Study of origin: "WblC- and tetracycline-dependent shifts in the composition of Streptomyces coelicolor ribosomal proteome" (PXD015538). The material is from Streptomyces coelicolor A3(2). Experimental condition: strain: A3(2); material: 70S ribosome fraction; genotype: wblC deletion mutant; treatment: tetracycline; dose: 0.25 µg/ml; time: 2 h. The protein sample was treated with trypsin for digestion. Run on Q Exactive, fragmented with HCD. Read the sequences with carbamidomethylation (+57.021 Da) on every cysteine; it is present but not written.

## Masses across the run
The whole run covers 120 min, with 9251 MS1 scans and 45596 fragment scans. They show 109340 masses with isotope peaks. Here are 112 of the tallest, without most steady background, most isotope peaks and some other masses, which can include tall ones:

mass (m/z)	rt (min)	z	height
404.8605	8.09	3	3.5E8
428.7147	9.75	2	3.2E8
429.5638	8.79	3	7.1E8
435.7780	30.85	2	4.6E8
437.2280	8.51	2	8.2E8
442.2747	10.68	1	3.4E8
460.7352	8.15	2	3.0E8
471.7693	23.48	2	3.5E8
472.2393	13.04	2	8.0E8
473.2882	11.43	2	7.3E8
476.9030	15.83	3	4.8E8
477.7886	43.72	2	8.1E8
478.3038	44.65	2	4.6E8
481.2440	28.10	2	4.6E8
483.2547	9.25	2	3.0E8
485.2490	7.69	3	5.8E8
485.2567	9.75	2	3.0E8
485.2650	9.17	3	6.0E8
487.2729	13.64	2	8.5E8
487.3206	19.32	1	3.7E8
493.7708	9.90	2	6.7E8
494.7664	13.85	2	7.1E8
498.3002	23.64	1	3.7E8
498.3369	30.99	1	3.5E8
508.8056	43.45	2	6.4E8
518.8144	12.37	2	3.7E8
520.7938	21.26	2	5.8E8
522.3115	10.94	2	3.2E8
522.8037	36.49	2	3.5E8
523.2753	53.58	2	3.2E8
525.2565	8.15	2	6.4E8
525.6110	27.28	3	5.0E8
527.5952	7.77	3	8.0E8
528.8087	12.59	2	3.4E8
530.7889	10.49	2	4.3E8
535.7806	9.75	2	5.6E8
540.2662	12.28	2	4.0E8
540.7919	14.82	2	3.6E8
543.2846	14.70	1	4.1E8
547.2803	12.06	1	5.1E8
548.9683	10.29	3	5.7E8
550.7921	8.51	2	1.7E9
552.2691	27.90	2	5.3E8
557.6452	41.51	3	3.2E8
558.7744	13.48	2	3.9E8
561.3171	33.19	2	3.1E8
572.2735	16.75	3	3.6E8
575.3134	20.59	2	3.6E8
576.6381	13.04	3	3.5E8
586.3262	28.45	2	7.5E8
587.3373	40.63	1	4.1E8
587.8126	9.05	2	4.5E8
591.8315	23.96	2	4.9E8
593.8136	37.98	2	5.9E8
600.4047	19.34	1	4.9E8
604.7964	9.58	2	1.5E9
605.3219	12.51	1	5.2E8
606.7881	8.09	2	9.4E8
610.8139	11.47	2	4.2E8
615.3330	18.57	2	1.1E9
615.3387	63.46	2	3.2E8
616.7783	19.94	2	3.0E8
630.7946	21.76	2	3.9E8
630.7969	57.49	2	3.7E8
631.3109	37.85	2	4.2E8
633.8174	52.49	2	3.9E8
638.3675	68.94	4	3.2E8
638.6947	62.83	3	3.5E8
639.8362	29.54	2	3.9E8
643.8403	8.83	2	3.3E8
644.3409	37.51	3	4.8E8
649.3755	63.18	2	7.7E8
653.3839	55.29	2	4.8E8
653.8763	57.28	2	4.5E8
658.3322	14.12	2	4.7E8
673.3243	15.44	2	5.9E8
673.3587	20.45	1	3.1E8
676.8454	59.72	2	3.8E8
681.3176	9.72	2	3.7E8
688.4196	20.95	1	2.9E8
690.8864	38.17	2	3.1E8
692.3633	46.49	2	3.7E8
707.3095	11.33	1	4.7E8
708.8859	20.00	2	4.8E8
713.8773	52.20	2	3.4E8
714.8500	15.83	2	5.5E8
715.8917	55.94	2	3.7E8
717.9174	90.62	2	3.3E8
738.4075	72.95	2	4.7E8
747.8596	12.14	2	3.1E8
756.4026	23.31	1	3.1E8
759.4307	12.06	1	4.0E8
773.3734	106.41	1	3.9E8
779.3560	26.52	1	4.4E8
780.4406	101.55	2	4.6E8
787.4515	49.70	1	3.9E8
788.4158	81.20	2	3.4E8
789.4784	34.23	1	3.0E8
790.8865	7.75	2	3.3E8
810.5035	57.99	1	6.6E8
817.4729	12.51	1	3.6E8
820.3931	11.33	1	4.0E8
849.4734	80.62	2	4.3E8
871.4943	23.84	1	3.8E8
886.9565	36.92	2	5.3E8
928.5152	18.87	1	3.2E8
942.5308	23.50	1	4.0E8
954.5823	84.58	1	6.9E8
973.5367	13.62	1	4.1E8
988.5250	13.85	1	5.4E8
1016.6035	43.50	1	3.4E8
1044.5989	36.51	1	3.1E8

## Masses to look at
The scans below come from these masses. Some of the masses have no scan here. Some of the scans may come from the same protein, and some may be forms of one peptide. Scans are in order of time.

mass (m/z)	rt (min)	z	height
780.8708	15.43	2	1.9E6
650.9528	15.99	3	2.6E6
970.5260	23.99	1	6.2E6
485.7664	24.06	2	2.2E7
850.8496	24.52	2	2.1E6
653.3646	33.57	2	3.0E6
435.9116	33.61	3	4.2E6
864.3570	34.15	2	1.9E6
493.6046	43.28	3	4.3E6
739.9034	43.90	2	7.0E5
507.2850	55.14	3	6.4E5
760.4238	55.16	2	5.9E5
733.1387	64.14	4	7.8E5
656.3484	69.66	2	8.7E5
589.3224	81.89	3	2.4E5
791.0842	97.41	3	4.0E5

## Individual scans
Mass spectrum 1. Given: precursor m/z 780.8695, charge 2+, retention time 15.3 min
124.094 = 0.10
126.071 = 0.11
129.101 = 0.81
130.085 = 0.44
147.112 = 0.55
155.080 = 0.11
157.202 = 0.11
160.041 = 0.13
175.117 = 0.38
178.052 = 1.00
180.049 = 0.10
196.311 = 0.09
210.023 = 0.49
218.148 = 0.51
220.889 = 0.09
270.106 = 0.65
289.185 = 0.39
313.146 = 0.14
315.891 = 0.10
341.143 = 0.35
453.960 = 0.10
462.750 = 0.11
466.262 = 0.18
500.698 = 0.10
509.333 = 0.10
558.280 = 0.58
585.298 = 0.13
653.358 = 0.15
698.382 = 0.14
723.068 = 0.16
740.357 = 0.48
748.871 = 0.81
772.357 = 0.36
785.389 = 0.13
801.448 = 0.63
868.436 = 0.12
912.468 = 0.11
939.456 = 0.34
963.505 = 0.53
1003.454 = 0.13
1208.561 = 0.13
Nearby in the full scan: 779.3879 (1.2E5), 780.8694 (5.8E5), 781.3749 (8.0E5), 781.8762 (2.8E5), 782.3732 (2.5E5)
Ions assigned: none made
ID: unknown

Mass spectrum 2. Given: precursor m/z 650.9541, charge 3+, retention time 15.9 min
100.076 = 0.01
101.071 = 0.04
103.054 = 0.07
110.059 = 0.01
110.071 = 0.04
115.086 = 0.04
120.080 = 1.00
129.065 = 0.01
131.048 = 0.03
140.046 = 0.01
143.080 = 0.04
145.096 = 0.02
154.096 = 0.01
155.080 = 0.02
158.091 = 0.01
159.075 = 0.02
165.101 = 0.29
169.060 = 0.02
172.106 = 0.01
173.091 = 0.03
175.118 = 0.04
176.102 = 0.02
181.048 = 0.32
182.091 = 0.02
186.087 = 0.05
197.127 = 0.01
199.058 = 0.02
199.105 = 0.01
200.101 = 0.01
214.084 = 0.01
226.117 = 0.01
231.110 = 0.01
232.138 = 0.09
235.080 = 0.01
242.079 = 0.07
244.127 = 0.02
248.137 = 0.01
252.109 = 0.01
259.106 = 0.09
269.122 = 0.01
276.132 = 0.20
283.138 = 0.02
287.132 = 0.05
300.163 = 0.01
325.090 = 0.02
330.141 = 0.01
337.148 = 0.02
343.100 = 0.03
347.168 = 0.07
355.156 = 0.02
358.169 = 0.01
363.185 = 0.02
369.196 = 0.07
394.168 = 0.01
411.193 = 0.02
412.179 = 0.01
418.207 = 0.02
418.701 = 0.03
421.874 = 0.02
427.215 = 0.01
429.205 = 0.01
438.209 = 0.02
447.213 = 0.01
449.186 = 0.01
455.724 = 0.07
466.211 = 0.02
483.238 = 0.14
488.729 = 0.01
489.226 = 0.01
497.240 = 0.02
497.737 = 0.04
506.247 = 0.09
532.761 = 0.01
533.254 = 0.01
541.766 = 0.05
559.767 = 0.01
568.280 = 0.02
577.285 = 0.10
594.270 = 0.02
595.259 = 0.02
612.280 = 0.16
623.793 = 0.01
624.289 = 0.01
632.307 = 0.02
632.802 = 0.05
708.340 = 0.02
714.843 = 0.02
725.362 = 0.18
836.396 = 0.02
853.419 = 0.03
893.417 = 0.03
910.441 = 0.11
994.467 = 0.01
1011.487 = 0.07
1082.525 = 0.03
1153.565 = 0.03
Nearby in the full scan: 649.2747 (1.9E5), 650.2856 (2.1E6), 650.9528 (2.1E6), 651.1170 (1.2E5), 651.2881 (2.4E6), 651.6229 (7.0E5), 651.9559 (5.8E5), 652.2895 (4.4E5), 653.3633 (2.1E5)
Ions assigned: none made
ID: none found

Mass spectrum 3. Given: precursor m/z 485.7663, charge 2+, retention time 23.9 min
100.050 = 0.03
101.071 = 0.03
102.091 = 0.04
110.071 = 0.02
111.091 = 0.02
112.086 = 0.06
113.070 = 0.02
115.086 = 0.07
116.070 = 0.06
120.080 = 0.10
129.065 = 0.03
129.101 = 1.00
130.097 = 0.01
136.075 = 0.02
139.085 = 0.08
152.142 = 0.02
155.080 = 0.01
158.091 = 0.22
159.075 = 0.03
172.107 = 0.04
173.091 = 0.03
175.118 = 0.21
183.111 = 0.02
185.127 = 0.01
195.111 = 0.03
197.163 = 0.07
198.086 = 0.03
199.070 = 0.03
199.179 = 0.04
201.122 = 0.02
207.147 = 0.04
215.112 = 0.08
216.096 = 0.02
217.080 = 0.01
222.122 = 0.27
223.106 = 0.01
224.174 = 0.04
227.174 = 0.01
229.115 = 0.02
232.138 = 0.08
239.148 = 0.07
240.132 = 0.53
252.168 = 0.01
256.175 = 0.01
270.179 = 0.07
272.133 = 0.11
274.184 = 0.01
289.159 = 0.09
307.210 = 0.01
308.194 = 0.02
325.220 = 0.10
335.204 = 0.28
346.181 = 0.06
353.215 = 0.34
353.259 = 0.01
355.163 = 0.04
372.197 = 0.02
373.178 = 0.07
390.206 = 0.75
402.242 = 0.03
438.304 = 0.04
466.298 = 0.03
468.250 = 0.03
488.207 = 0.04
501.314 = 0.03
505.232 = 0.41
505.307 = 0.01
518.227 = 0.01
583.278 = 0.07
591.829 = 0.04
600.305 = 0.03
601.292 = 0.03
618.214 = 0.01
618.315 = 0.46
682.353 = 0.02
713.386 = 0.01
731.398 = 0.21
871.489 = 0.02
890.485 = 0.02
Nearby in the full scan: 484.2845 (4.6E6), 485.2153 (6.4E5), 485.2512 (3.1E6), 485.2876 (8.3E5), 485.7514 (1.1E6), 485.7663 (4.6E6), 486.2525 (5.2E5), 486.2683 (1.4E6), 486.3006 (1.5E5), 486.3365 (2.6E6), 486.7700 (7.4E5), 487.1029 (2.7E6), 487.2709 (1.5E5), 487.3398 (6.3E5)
Ions assigned:
  175.118 y1 +R
  232.138 y2 +G
  289.159 y3 +G
  390.206 y4 +T
  505.232 y5 +D
  618.315 y6 +L
  731.398 y7 +I
  240.132 b2 +(-17.03)-QK
  353.215 b3 +I
  466.298 b4 +L
  158.091 y1-NH3
  215.112 y2-NH3
  272.133 y3-NH3
  372.197 y4-H2O
  373.178 y4-NH3
  488.207 y5-NH3
  600.305 y6-H2O
  601.292 y6-NH3
  713.386 y7-H2O
  222.122 b2-H2O
  223.106 b2-NH3
  335.204 b3-H2O
  325.220 a3
  438.304 a4
  159.075 TG internal
  198.086 TGG-H2O internal
  199.070 DT-H2O internal
  199.179 IL-CO internal
  201.122 LD-CO internal
  216.096 TGG internal
  217.080 DT internal
  227.174 IL internal
  229.115 LD internal
  101.071 immonium Q
  112.086 immonium R-NH3
ID: (-17.03)-QKILDTGGR - confident

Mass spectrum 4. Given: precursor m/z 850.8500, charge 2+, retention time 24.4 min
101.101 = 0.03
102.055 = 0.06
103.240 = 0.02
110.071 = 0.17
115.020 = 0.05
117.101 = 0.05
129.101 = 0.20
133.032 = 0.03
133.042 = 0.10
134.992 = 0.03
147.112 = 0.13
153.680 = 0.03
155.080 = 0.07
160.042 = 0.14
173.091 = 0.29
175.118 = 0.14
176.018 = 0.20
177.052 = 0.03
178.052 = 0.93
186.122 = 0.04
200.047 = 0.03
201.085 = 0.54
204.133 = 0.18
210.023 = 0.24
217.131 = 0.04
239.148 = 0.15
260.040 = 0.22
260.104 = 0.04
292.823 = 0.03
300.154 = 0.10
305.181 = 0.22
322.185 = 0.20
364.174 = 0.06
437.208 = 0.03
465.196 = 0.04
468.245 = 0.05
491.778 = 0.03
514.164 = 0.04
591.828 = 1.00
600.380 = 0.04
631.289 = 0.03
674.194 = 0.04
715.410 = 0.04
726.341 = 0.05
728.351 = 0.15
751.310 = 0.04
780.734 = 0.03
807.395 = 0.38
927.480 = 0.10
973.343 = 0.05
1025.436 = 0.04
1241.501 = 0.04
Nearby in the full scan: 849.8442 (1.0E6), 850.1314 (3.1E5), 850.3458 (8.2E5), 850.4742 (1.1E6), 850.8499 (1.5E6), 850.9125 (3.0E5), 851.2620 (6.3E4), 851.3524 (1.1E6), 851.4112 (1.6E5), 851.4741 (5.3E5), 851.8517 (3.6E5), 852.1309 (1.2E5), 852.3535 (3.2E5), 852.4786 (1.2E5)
Ions assigned:
  147.112 y1 +K
  204.133 y2 +G
  305.181 y3 +T
  468.245 y4 +Y
  728.351 y6 +P(+15.99)F
  1025.436 y8 +CH
  1241.501 y10 +SE
  201.085 b2 +AE
  300.154 b3 +V
  973.343 b8
  129.101 y1-H2O
  186.122 y2-H2O
  173.091 a2
  514.164 SECH internal
  102.055 immonium E
  110.071 immonium H
  133.042 immonium C(cam)
ID: AEVCSECHP(+15.99)FYTGK - leaning

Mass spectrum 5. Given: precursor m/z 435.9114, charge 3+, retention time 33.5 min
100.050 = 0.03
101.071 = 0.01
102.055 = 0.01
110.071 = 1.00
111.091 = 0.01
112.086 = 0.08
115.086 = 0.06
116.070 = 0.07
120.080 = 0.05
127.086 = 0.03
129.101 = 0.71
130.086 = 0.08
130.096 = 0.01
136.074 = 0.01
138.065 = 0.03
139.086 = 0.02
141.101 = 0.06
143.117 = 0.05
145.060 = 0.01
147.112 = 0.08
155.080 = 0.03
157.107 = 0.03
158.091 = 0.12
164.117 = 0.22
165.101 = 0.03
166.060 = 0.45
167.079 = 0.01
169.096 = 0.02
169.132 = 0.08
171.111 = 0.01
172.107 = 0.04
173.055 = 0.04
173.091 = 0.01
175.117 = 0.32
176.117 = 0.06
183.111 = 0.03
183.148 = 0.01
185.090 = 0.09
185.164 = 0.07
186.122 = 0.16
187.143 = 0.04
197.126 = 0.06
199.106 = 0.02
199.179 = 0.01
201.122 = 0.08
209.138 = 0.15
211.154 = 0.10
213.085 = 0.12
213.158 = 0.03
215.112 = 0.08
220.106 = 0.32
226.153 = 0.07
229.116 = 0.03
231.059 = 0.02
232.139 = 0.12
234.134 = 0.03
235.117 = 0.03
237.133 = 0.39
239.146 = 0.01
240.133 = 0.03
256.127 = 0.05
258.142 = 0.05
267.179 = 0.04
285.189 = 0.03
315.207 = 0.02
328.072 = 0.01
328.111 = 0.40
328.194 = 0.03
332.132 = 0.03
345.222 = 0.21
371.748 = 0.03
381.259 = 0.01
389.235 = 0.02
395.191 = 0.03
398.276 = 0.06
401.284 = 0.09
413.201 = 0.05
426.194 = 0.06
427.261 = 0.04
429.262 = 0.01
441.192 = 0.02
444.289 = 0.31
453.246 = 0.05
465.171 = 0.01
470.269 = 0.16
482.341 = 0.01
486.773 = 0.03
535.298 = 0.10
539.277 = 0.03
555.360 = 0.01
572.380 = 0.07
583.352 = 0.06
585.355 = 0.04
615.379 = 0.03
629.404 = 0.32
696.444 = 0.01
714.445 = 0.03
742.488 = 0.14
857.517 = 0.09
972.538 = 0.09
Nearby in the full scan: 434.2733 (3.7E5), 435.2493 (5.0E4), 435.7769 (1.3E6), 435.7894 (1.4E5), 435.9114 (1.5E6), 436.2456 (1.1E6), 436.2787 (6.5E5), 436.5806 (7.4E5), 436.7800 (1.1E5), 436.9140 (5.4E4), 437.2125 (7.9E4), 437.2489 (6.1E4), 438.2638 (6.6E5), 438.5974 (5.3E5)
Ions assigned:
  175.117 y1 +R
  232.139 y2 +G
  345.222 y3 +I
  444.289 y4 +V
  572.380 y5 +K
  629.404 y6 +G
  315.207 y6++
  742.488 y7 +L
  371.748 y7++
  857.517 y8 +D
  429.262 y8++
  972.538 y9 +D
  486.773 y9++
  535.298 y10++ +P
  237.133 b2 +VH
  157.107 y1-H2O
  158.091 y1-NH3
  215.112 y2-NH3
  328.194 y3-NH3
  427.261 y4-NH3
  555.360 y5-NH3
  209.138 a2
  143.117 LG-CO internal
  171.111 LG internal
  185.090 PD-CO internal
  185.164 VI-CO internal
  186.122 GK internal
  201.122 DL-CO internal
  213.085 PD internal
  213.158 VI internal
  229.116 DL internal
  231.059 DD internal
  235.117 HP internal
  285.189 GKV internal
  328.111 PDD internal
  398.276 LGKV internal
  441.192 PDDL internal
  465.171 HPDD internal
  110.071 immonium H
  112.086 immonium R-NH3
ID: VHPDDLGKVIGR - confident

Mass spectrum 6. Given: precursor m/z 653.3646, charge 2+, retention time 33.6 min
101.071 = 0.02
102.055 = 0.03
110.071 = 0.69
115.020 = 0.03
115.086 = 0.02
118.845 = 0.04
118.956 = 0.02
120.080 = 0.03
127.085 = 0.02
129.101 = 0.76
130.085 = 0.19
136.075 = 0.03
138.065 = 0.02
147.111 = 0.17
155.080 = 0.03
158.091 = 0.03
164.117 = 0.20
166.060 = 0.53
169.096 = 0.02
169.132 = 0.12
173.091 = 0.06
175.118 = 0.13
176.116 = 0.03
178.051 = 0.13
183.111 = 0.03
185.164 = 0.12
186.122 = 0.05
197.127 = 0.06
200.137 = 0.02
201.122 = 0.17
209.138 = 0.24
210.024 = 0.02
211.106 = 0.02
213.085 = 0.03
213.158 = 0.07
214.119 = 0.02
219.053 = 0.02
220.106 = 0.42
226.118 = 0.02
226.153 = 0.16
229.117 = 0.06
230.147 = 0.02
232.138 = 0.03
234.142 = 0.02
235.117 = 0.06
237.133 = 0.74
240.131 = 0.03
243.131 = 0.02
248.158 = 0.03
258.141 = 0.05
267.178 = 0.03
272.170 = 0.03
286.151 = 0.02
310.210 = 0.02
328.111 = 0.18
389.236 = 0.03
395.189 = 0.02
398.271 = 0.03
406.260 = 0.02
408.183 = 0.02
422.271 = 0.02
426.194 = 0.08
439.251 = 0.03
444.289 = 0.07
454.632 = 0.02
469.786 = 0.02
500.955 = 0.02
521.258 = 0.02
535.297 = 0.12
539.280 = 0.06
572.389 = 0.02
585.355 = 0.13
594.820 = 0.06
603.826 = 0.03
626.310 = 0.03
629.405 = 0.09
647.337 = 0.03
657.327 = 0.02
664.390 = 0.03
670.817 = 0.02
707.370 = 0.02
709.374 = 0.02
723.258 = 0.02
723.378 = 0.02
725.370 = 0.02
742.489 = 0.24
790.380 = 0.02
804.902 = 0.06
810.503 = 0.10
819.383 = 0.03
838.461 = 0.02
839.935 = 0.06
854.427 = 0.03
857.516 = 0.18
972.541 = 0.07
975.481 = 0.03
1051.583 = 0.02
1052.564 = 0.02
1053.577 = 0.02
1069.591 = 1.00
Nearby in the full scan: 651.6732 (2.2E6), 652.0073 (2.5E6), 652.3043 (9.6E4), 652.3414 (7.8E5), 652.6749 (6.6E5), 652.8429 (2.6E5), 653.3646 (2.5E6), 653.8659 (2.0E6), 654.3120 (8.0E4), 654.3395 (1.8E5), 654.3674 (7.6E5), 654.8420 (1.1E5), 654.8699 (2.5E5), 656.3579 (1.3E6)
The same neutral mass as scan 5, in a different charge state and at about the same time. Shared peaks include scan 5's y2, y4, y5, y6, y7, y8, y9 and y10++.
Ions assigned:
  175.118 y1 +R
  232.138 y2 +G
  444.289 y4 +VI
  572.389 y5 +K
  629.405 y6 +G
  742.489 y7 +L
  857.516 y8 +D
  972.541 y9 +D
  1069.591 y10 +P
  535.297 y10++
  603.826 y11++ +H
  237.133 b2 +VH
  158.091 y1-NH3
  1051.583 y10-H2O
  1052.564 y10-NH3
  594.820 y11-H2O++
  209.138 a2
  185.164 VI-CO internal
  186.122 GK internal
  201.122 DL-CO internal
  213.085 PD internal
  213.158 VI internal
  229.117 DL internal
  235.117 HP internal
  328.111 PDD internal
  398.271 LGKV internal
  626.310 PDDLGK internal
  110.071 immonium H
ID: VHPDDLGKVIGR - confident

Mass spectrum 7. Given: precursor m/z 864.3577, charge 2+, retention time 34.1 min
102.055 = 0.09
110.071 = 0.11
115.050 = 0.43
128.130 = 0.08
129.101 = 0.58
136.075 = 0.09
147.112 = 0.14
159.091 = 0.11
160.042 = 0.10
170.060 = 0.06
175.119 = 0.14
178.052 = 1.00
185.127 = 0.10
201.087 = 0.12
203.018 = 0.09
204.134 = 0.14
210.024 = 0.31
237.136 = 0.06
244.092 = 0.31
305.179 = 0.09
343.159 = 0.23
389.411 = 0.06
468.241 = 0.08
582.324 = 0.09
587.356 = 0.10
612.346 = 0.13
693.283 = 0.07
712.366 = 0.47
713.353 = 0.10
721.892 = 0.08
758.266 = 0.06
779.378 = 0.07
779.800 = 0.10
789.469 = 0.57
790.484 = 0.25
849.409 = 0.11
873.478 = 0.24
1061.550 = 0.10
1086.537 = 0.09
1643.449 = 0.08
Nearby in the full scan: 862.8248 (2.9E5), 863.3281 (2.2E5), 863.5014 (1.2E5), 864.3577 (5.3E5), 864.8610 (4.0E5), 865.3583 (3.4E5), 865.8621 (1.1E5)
Ions assigned:
  147.112 y1 +K
  204.134 y2 +G
  305.179 y3 +T
  468.241 y4 +Y
  712.366 y6 +PF
  849.409 y7 +H
  693.283 y11++
  115.050 b1 +(+43.01)-A
  244.092 b2 +E
  343.159 b3 +V
  129.101 y1-H2O
  102.055 immonium E
  110.071 immonium H
  136.075 immonium Y
ID: (+43.01)-AEVCSECHPFYTGK - fairly confident

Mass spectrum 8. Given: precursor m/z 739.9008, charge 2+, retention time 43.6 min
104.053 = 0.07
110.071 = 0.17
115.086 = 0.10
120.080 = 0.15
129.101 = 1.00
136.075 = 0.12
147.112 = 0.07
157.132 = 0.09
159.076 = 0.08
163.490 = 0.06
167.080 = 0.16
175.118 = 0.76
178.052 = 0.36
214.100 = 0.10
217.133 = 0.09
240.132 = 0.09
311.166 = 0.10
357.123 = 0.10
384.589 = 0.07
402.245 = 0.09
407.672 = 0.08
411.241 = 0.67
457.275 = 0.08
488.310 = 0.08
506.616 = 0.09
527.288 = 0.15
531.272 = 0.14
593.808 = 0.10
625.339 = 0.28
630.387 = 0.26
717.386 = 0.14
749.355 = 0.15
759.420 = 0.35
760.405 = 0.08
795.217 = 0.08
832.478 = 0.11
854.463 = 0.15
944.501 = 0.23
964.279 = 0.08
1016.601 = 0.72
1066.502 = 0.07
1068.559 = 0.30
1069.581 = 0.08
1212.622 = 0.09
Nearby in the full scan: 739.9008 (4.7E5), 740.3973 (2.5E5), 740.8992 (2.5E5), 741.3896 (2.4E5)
Ions assigned:
  175.118 y1 +R
  411.241 y3 +HV
  625.339 y5 +VD
  527.288 b5
  854.463 b8 +LVD
  1068.559 b10 +VD
  129.101 a2
  110.071 immonium H
ID: GVRVDLVDVDHVR - fairly confident

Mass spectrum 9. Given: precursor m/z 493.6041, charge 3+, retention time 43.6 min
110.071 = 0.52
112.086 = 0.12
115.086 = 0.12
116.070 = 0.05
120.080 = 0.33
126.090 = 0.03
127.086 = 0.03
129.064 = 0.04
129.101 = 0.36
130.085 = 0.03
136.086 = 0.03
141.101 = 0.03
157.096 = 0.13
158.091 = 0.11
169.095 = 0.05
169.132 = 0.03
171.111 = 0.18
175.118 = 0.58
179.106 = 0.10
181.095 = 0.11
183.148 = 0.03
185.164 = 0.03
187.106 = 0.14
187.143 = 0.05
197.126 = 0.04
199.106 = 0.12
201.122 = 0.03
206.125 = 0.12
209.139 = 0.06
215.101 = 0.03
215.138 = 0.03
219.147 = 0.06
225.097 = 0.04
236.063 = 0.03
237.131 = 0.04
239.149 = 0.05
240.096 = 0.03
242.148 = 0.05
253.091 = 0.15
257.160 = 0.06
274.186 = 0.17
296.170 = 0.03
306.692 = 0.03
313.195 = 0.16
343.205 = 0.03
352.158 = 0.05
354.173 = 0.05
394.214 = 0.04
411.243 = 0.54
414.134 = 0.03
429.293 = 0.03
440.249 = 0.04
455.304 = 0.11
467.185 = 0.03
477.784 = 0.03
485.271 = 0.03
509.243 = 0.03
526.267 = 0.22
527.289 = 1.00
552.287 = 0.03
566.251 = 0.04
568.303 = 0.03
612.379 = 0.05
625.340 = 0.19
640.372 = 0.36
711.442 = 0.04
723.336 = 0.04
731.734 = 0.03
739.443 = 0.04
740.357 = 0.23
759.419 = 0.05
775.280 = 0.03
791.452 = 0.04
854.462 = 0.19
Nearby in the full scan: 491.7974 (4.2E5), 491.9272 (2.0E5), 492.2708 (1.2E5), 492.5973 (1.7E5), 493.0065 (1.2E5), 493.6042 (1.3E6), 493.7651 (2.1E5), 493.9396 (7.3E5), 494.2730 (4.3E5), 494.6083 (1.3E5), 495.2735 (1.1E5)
The same neutral mass as scan 8, in a different charge state and at about the same time. Shared peaks include scan 8's b5, b8, y1, y3 and y5.
Ions assigned:
  175.118 y1 +R
  274.186 y2 +V
  411.243 y3 +H
  206.125 y3++
  526.267 y4 +D
  625.340 y5 +V
  740.357 y6 +D
  157.096 b2 +GV
  313.195 b3 +R
  527.289 b5 +VD
  640.372 b6 +L
  739.443 b7 +V
  854.462 b8 +D
  158.091 y1-NH3
  257.160 y2-NH3
  394.214 y3-NH3
  509.243 y4-NH3
  723.336 y6-NH3
  296.170 b3-NH3
  129.101 a2
  612.379 a6
  711.442 a7
  187.106 VD-CO internal
  209.139 HV-CO internal
  215.101 VD internal
  225.097 DH-CO internal
  237.131 HV internal
  253.091 DH internal
  352.158 VDH internal
  467.185 DVDH internal
  110.071 immonium H
  112.086 immonium R-NH3
ID: GVRVDLVDVDHVR - confident

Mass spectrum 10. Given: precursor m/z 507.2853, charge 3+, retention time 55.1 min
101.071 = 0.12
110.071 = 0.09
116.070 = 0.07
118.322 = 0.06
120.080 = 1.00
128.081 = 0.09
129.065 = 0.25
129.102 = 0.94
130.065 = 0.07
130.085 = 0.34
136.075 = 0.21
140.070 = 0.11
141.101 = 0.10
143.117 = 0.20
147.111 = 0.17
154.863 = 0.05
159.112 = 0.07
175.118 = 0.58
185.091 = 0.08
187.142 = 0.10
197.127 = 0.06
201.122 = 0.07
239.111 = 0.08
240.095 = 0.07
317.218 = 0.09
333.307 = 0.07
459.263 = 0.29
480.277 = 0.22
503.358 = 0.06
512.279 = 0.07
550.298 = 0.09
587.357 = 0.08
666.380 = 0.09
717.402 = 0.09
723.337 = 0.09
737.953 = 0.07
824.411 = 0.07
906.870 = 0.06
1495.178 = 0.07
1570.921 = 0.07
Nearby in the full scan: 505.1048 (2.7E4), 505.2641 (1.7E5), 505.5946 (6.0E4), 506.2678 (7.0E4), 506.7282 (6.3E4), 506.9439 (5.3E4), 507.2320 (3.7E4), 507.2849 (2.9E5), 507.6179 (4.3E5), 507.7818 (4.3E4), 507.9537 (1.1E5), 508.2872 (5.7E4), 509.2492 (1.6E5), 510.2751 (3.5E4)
Ions assigned:
  147.111 y1 +K
  317.218 y3 +GL
  159.112 y3++
  480.277 y4 +Y
  666.380 y6 +SV
  129.102 y1-H2O
  130.085 y1-NH3
  239.111 b2-H2O
  240.095 b2-NH3
  512.279 b10-NH3++
  101.071 a1
  136.075 immonium Y
ID: QQGLKGLESVYGLK - fairly confident

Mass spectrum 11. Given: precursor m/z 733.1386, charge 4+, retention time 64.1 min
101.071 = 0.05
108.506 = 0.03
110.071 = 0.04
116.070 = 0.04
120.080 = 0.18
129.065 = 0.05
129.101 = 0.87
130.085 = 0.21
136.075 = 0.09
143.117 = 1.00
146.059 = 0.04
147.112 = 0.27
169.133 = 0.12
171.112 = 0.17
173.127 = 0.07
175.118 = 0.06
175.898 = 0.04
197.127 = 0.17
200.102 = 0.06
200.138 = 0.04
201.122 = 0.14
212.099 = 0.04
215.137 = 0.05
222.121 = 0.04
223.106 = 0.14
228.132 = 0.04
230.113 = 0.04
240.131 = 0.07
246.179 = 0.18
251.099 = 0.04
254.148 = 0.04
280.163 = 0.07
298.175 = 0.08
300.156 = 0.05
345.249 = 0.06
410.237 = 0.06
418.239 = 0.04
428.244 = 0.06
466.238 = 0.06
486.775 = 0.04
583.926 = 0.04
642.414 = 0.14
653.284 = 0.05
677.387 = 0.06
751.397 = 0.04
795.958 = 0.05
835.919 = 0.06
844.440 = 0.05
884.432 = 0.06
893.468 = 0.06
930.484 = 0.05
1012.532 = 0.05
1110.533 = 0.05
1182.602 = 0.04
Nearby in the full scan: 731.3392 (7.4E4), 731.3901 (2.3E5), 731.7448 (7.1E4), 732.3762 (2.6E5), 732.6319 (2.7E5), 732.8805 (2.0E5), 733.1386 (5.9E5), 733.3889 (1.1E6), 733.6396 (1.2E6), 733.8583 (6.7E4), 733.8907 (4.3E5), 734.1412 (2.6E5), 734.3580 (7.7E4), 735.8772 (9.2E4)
Ions assigned: none made
ID: unknown

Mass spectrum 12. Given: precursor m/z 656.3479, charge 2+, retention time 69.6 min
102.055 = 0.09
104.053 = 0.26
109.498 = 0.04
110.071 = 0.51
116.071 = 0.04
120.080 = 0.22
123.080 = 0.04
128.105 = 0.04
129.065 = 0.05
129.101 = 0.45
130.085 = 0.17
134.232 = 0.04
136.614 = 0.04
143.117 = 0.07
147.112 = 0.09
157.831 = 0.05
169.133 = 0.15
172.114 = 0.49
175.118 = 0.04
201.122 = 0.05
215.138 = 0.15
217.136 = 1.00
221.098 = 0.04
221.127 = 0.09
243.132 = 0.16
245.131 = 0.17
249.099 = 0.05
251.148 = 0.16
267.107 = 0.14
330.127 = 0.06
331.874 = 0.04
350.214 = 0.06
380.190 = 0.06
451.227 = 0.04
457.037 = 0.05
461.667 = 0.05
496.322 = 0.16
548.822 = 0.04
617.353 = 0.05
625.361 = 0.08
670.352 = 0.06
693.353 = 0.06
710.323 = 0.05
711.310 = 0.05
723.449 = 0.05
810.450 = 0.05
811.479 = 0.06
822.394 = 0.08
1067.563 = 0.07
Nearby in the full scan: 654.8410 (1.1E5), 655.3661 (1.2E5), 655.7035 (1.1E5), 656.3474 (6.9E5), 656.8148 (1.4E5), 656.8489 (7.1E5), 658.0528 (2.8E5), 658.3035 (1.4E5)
Ions assigned:
  147.112 y1 +K
  496.322 y4 +HLV
  625.361 y5 +E
  1067.563 y9
  245.131 b2 +ML
  129.101 y1-H2O
  130.085 y1-NH3
  217.136 a2
  215.138 LE-CO internal
  243.132 LE internal
  251.148 HL internal
  267.107 EH internal
  330.127 EEA internal
  350.214 HLV internal
  380.190 LEH internal
  451.227 ALEH internal
  102.055 immonium E
  104.053 immonium M
  110.071 immonium H
ID: MLEEALEHLVK - fairly confident

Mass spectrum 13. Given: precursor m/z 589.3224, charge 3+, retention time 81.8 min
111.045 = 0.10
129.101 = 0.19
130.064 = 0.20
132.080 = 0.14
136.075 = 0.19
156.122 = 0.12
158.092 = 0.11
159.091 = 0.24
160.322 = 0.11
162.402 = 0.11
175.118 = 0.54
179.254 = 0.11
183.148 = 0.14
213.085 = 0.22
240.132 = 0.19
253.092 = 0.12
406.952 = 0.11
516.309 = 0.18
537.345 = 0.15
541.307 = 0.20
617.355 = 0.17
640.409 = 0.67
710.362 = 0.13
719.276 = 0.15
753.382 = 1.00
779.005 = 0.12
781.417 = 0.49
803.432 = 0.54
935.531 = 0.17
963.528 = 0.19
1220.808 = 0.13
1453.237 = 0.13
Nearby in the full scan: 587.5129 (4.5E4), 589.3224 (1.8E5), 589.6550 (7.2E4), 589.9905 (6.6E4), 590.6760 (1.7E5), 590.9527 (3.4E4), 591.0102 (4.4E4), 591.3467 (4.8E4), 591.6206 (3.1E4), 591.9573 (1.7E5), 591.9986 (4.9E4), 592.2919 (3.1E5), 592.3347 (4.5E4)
Ions assigned:
  175.118 y1 +R
  516.309 y4 +VIE
  617.355 y5 +T
  803.432 y6 +W
  541.307 b5
  753.382 b7 +PD
  963.528 b9 +PL
  158.092 y1-NH3
  213.085 PD internal
  159.091 immonium W
ID: RPSTVPDPLWTVIER - fairly confident

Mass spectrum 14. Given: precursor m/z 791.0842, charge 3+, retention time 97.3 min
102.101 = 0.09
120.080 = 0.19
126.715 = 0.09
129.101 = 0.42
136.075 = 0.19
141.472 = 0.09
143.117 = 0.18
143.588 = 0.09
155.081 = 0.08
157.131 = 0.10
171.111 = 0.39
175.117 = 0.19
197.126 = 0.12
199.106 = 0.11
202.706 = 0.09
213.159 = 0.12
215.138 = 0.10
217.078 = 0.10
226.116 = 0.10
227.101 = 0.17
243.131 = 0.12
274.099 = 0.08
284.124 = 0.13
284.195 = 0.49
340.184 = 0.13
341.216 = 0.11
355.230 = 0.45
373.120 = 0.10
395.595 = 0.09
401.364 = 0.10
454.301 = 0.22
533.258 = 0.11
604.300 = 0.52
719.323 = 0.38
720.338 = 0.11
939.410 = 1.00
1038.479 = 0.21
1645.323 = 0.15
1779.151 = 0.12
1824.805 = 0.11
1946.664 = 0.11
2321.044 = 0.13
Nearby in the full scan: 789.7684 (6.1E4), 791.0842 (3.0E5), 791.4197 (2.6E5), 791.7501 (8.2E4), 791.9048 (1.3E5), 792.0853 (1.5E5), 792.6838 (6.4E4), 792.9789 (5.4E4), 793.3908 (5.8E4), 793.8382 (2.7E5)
Ions assigned:
  175.117 y1 +R
  533.258 y4 +TEQ
  604.300 y5 +A
  719.323 y6 +D
  939.410 y8 +GY
  1038.479 y9 +V
  171.111 b2 +AV
  284.195 b3 +L
  355.230 b4 +A
  454.301 b5 +V
  143.117 a2
  155.081 GP internal
  199.106 PE-CO internal
  213.159 VL internal
  215.138 IE-CO internal
  227.101 PE internal
  243.131 IE internal
  284.124 GPE internal
  340.184 PEL internal
  136.075 immonium Y
ID: AVLAVIEQIGPELVGYDATEQR - fairly confident

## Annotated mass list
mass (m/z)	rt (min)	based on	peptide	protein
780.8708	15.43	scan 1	unassigned	-
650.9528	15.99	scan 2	unassigned	-
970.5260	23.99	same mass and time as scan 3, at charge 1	(-17.03)-QKILDTGGR	rpmE
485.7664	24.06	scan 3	(-17.03)-QKILDTGGR	rpmE
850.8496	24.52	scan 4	AEVCSECHP(+15.99)FYTGK (uncertain)	rpmE, if the peptide is right
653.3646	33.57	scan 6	VHPDDLGKVIGR	khpA
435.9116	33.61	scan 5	VHPDDLGKVIGR	khpA
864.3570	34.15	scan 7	(+43.01)-AEVCSECHPFYTGK	rpmE
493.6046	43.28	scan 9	GVRVDLVDVDHVR	khpA
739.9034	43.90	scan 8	GVRVDLVDVDHVR	khpA
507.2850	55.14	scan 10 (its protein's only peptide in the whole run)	QQGLKGLESVYGLK	Secreted substrate-binding protein (Q9X832) (rests on one peptide)
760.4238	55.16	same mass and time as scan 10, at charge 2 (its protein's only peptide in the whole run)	QQGLKGLESVYGLK	Secreted substrate-binding protein (Q9X832) (rests on one peptide)
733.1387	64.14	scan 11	unassigned	-
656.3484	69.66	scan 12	MLEEALEHLVK	khpA
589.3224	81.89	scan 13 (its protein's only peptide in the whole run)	RPSTVPDPLWTVIER	pkaA (rests on one peptide)
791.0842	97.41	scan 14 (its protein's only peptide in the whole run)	AVLAVIEQIGPELVGYDATEQR	eno1 (rests on one peptide)

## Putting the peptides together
- Scans 3 and 7: 2 peptides of Large ribosomal subunit protein bL31 (rpmE, Q9K4E5). These scans cover residues 35-57 of its 74 residues. Scan 4 may belong here too.
- Scans 5, 6, 8, 9 and 12: 3 peptides of RNA-binding protein KhpA (khpA, P0A4Q4). These scans cover residues 1-11, 37-48 and 67-79 of its 79 residues.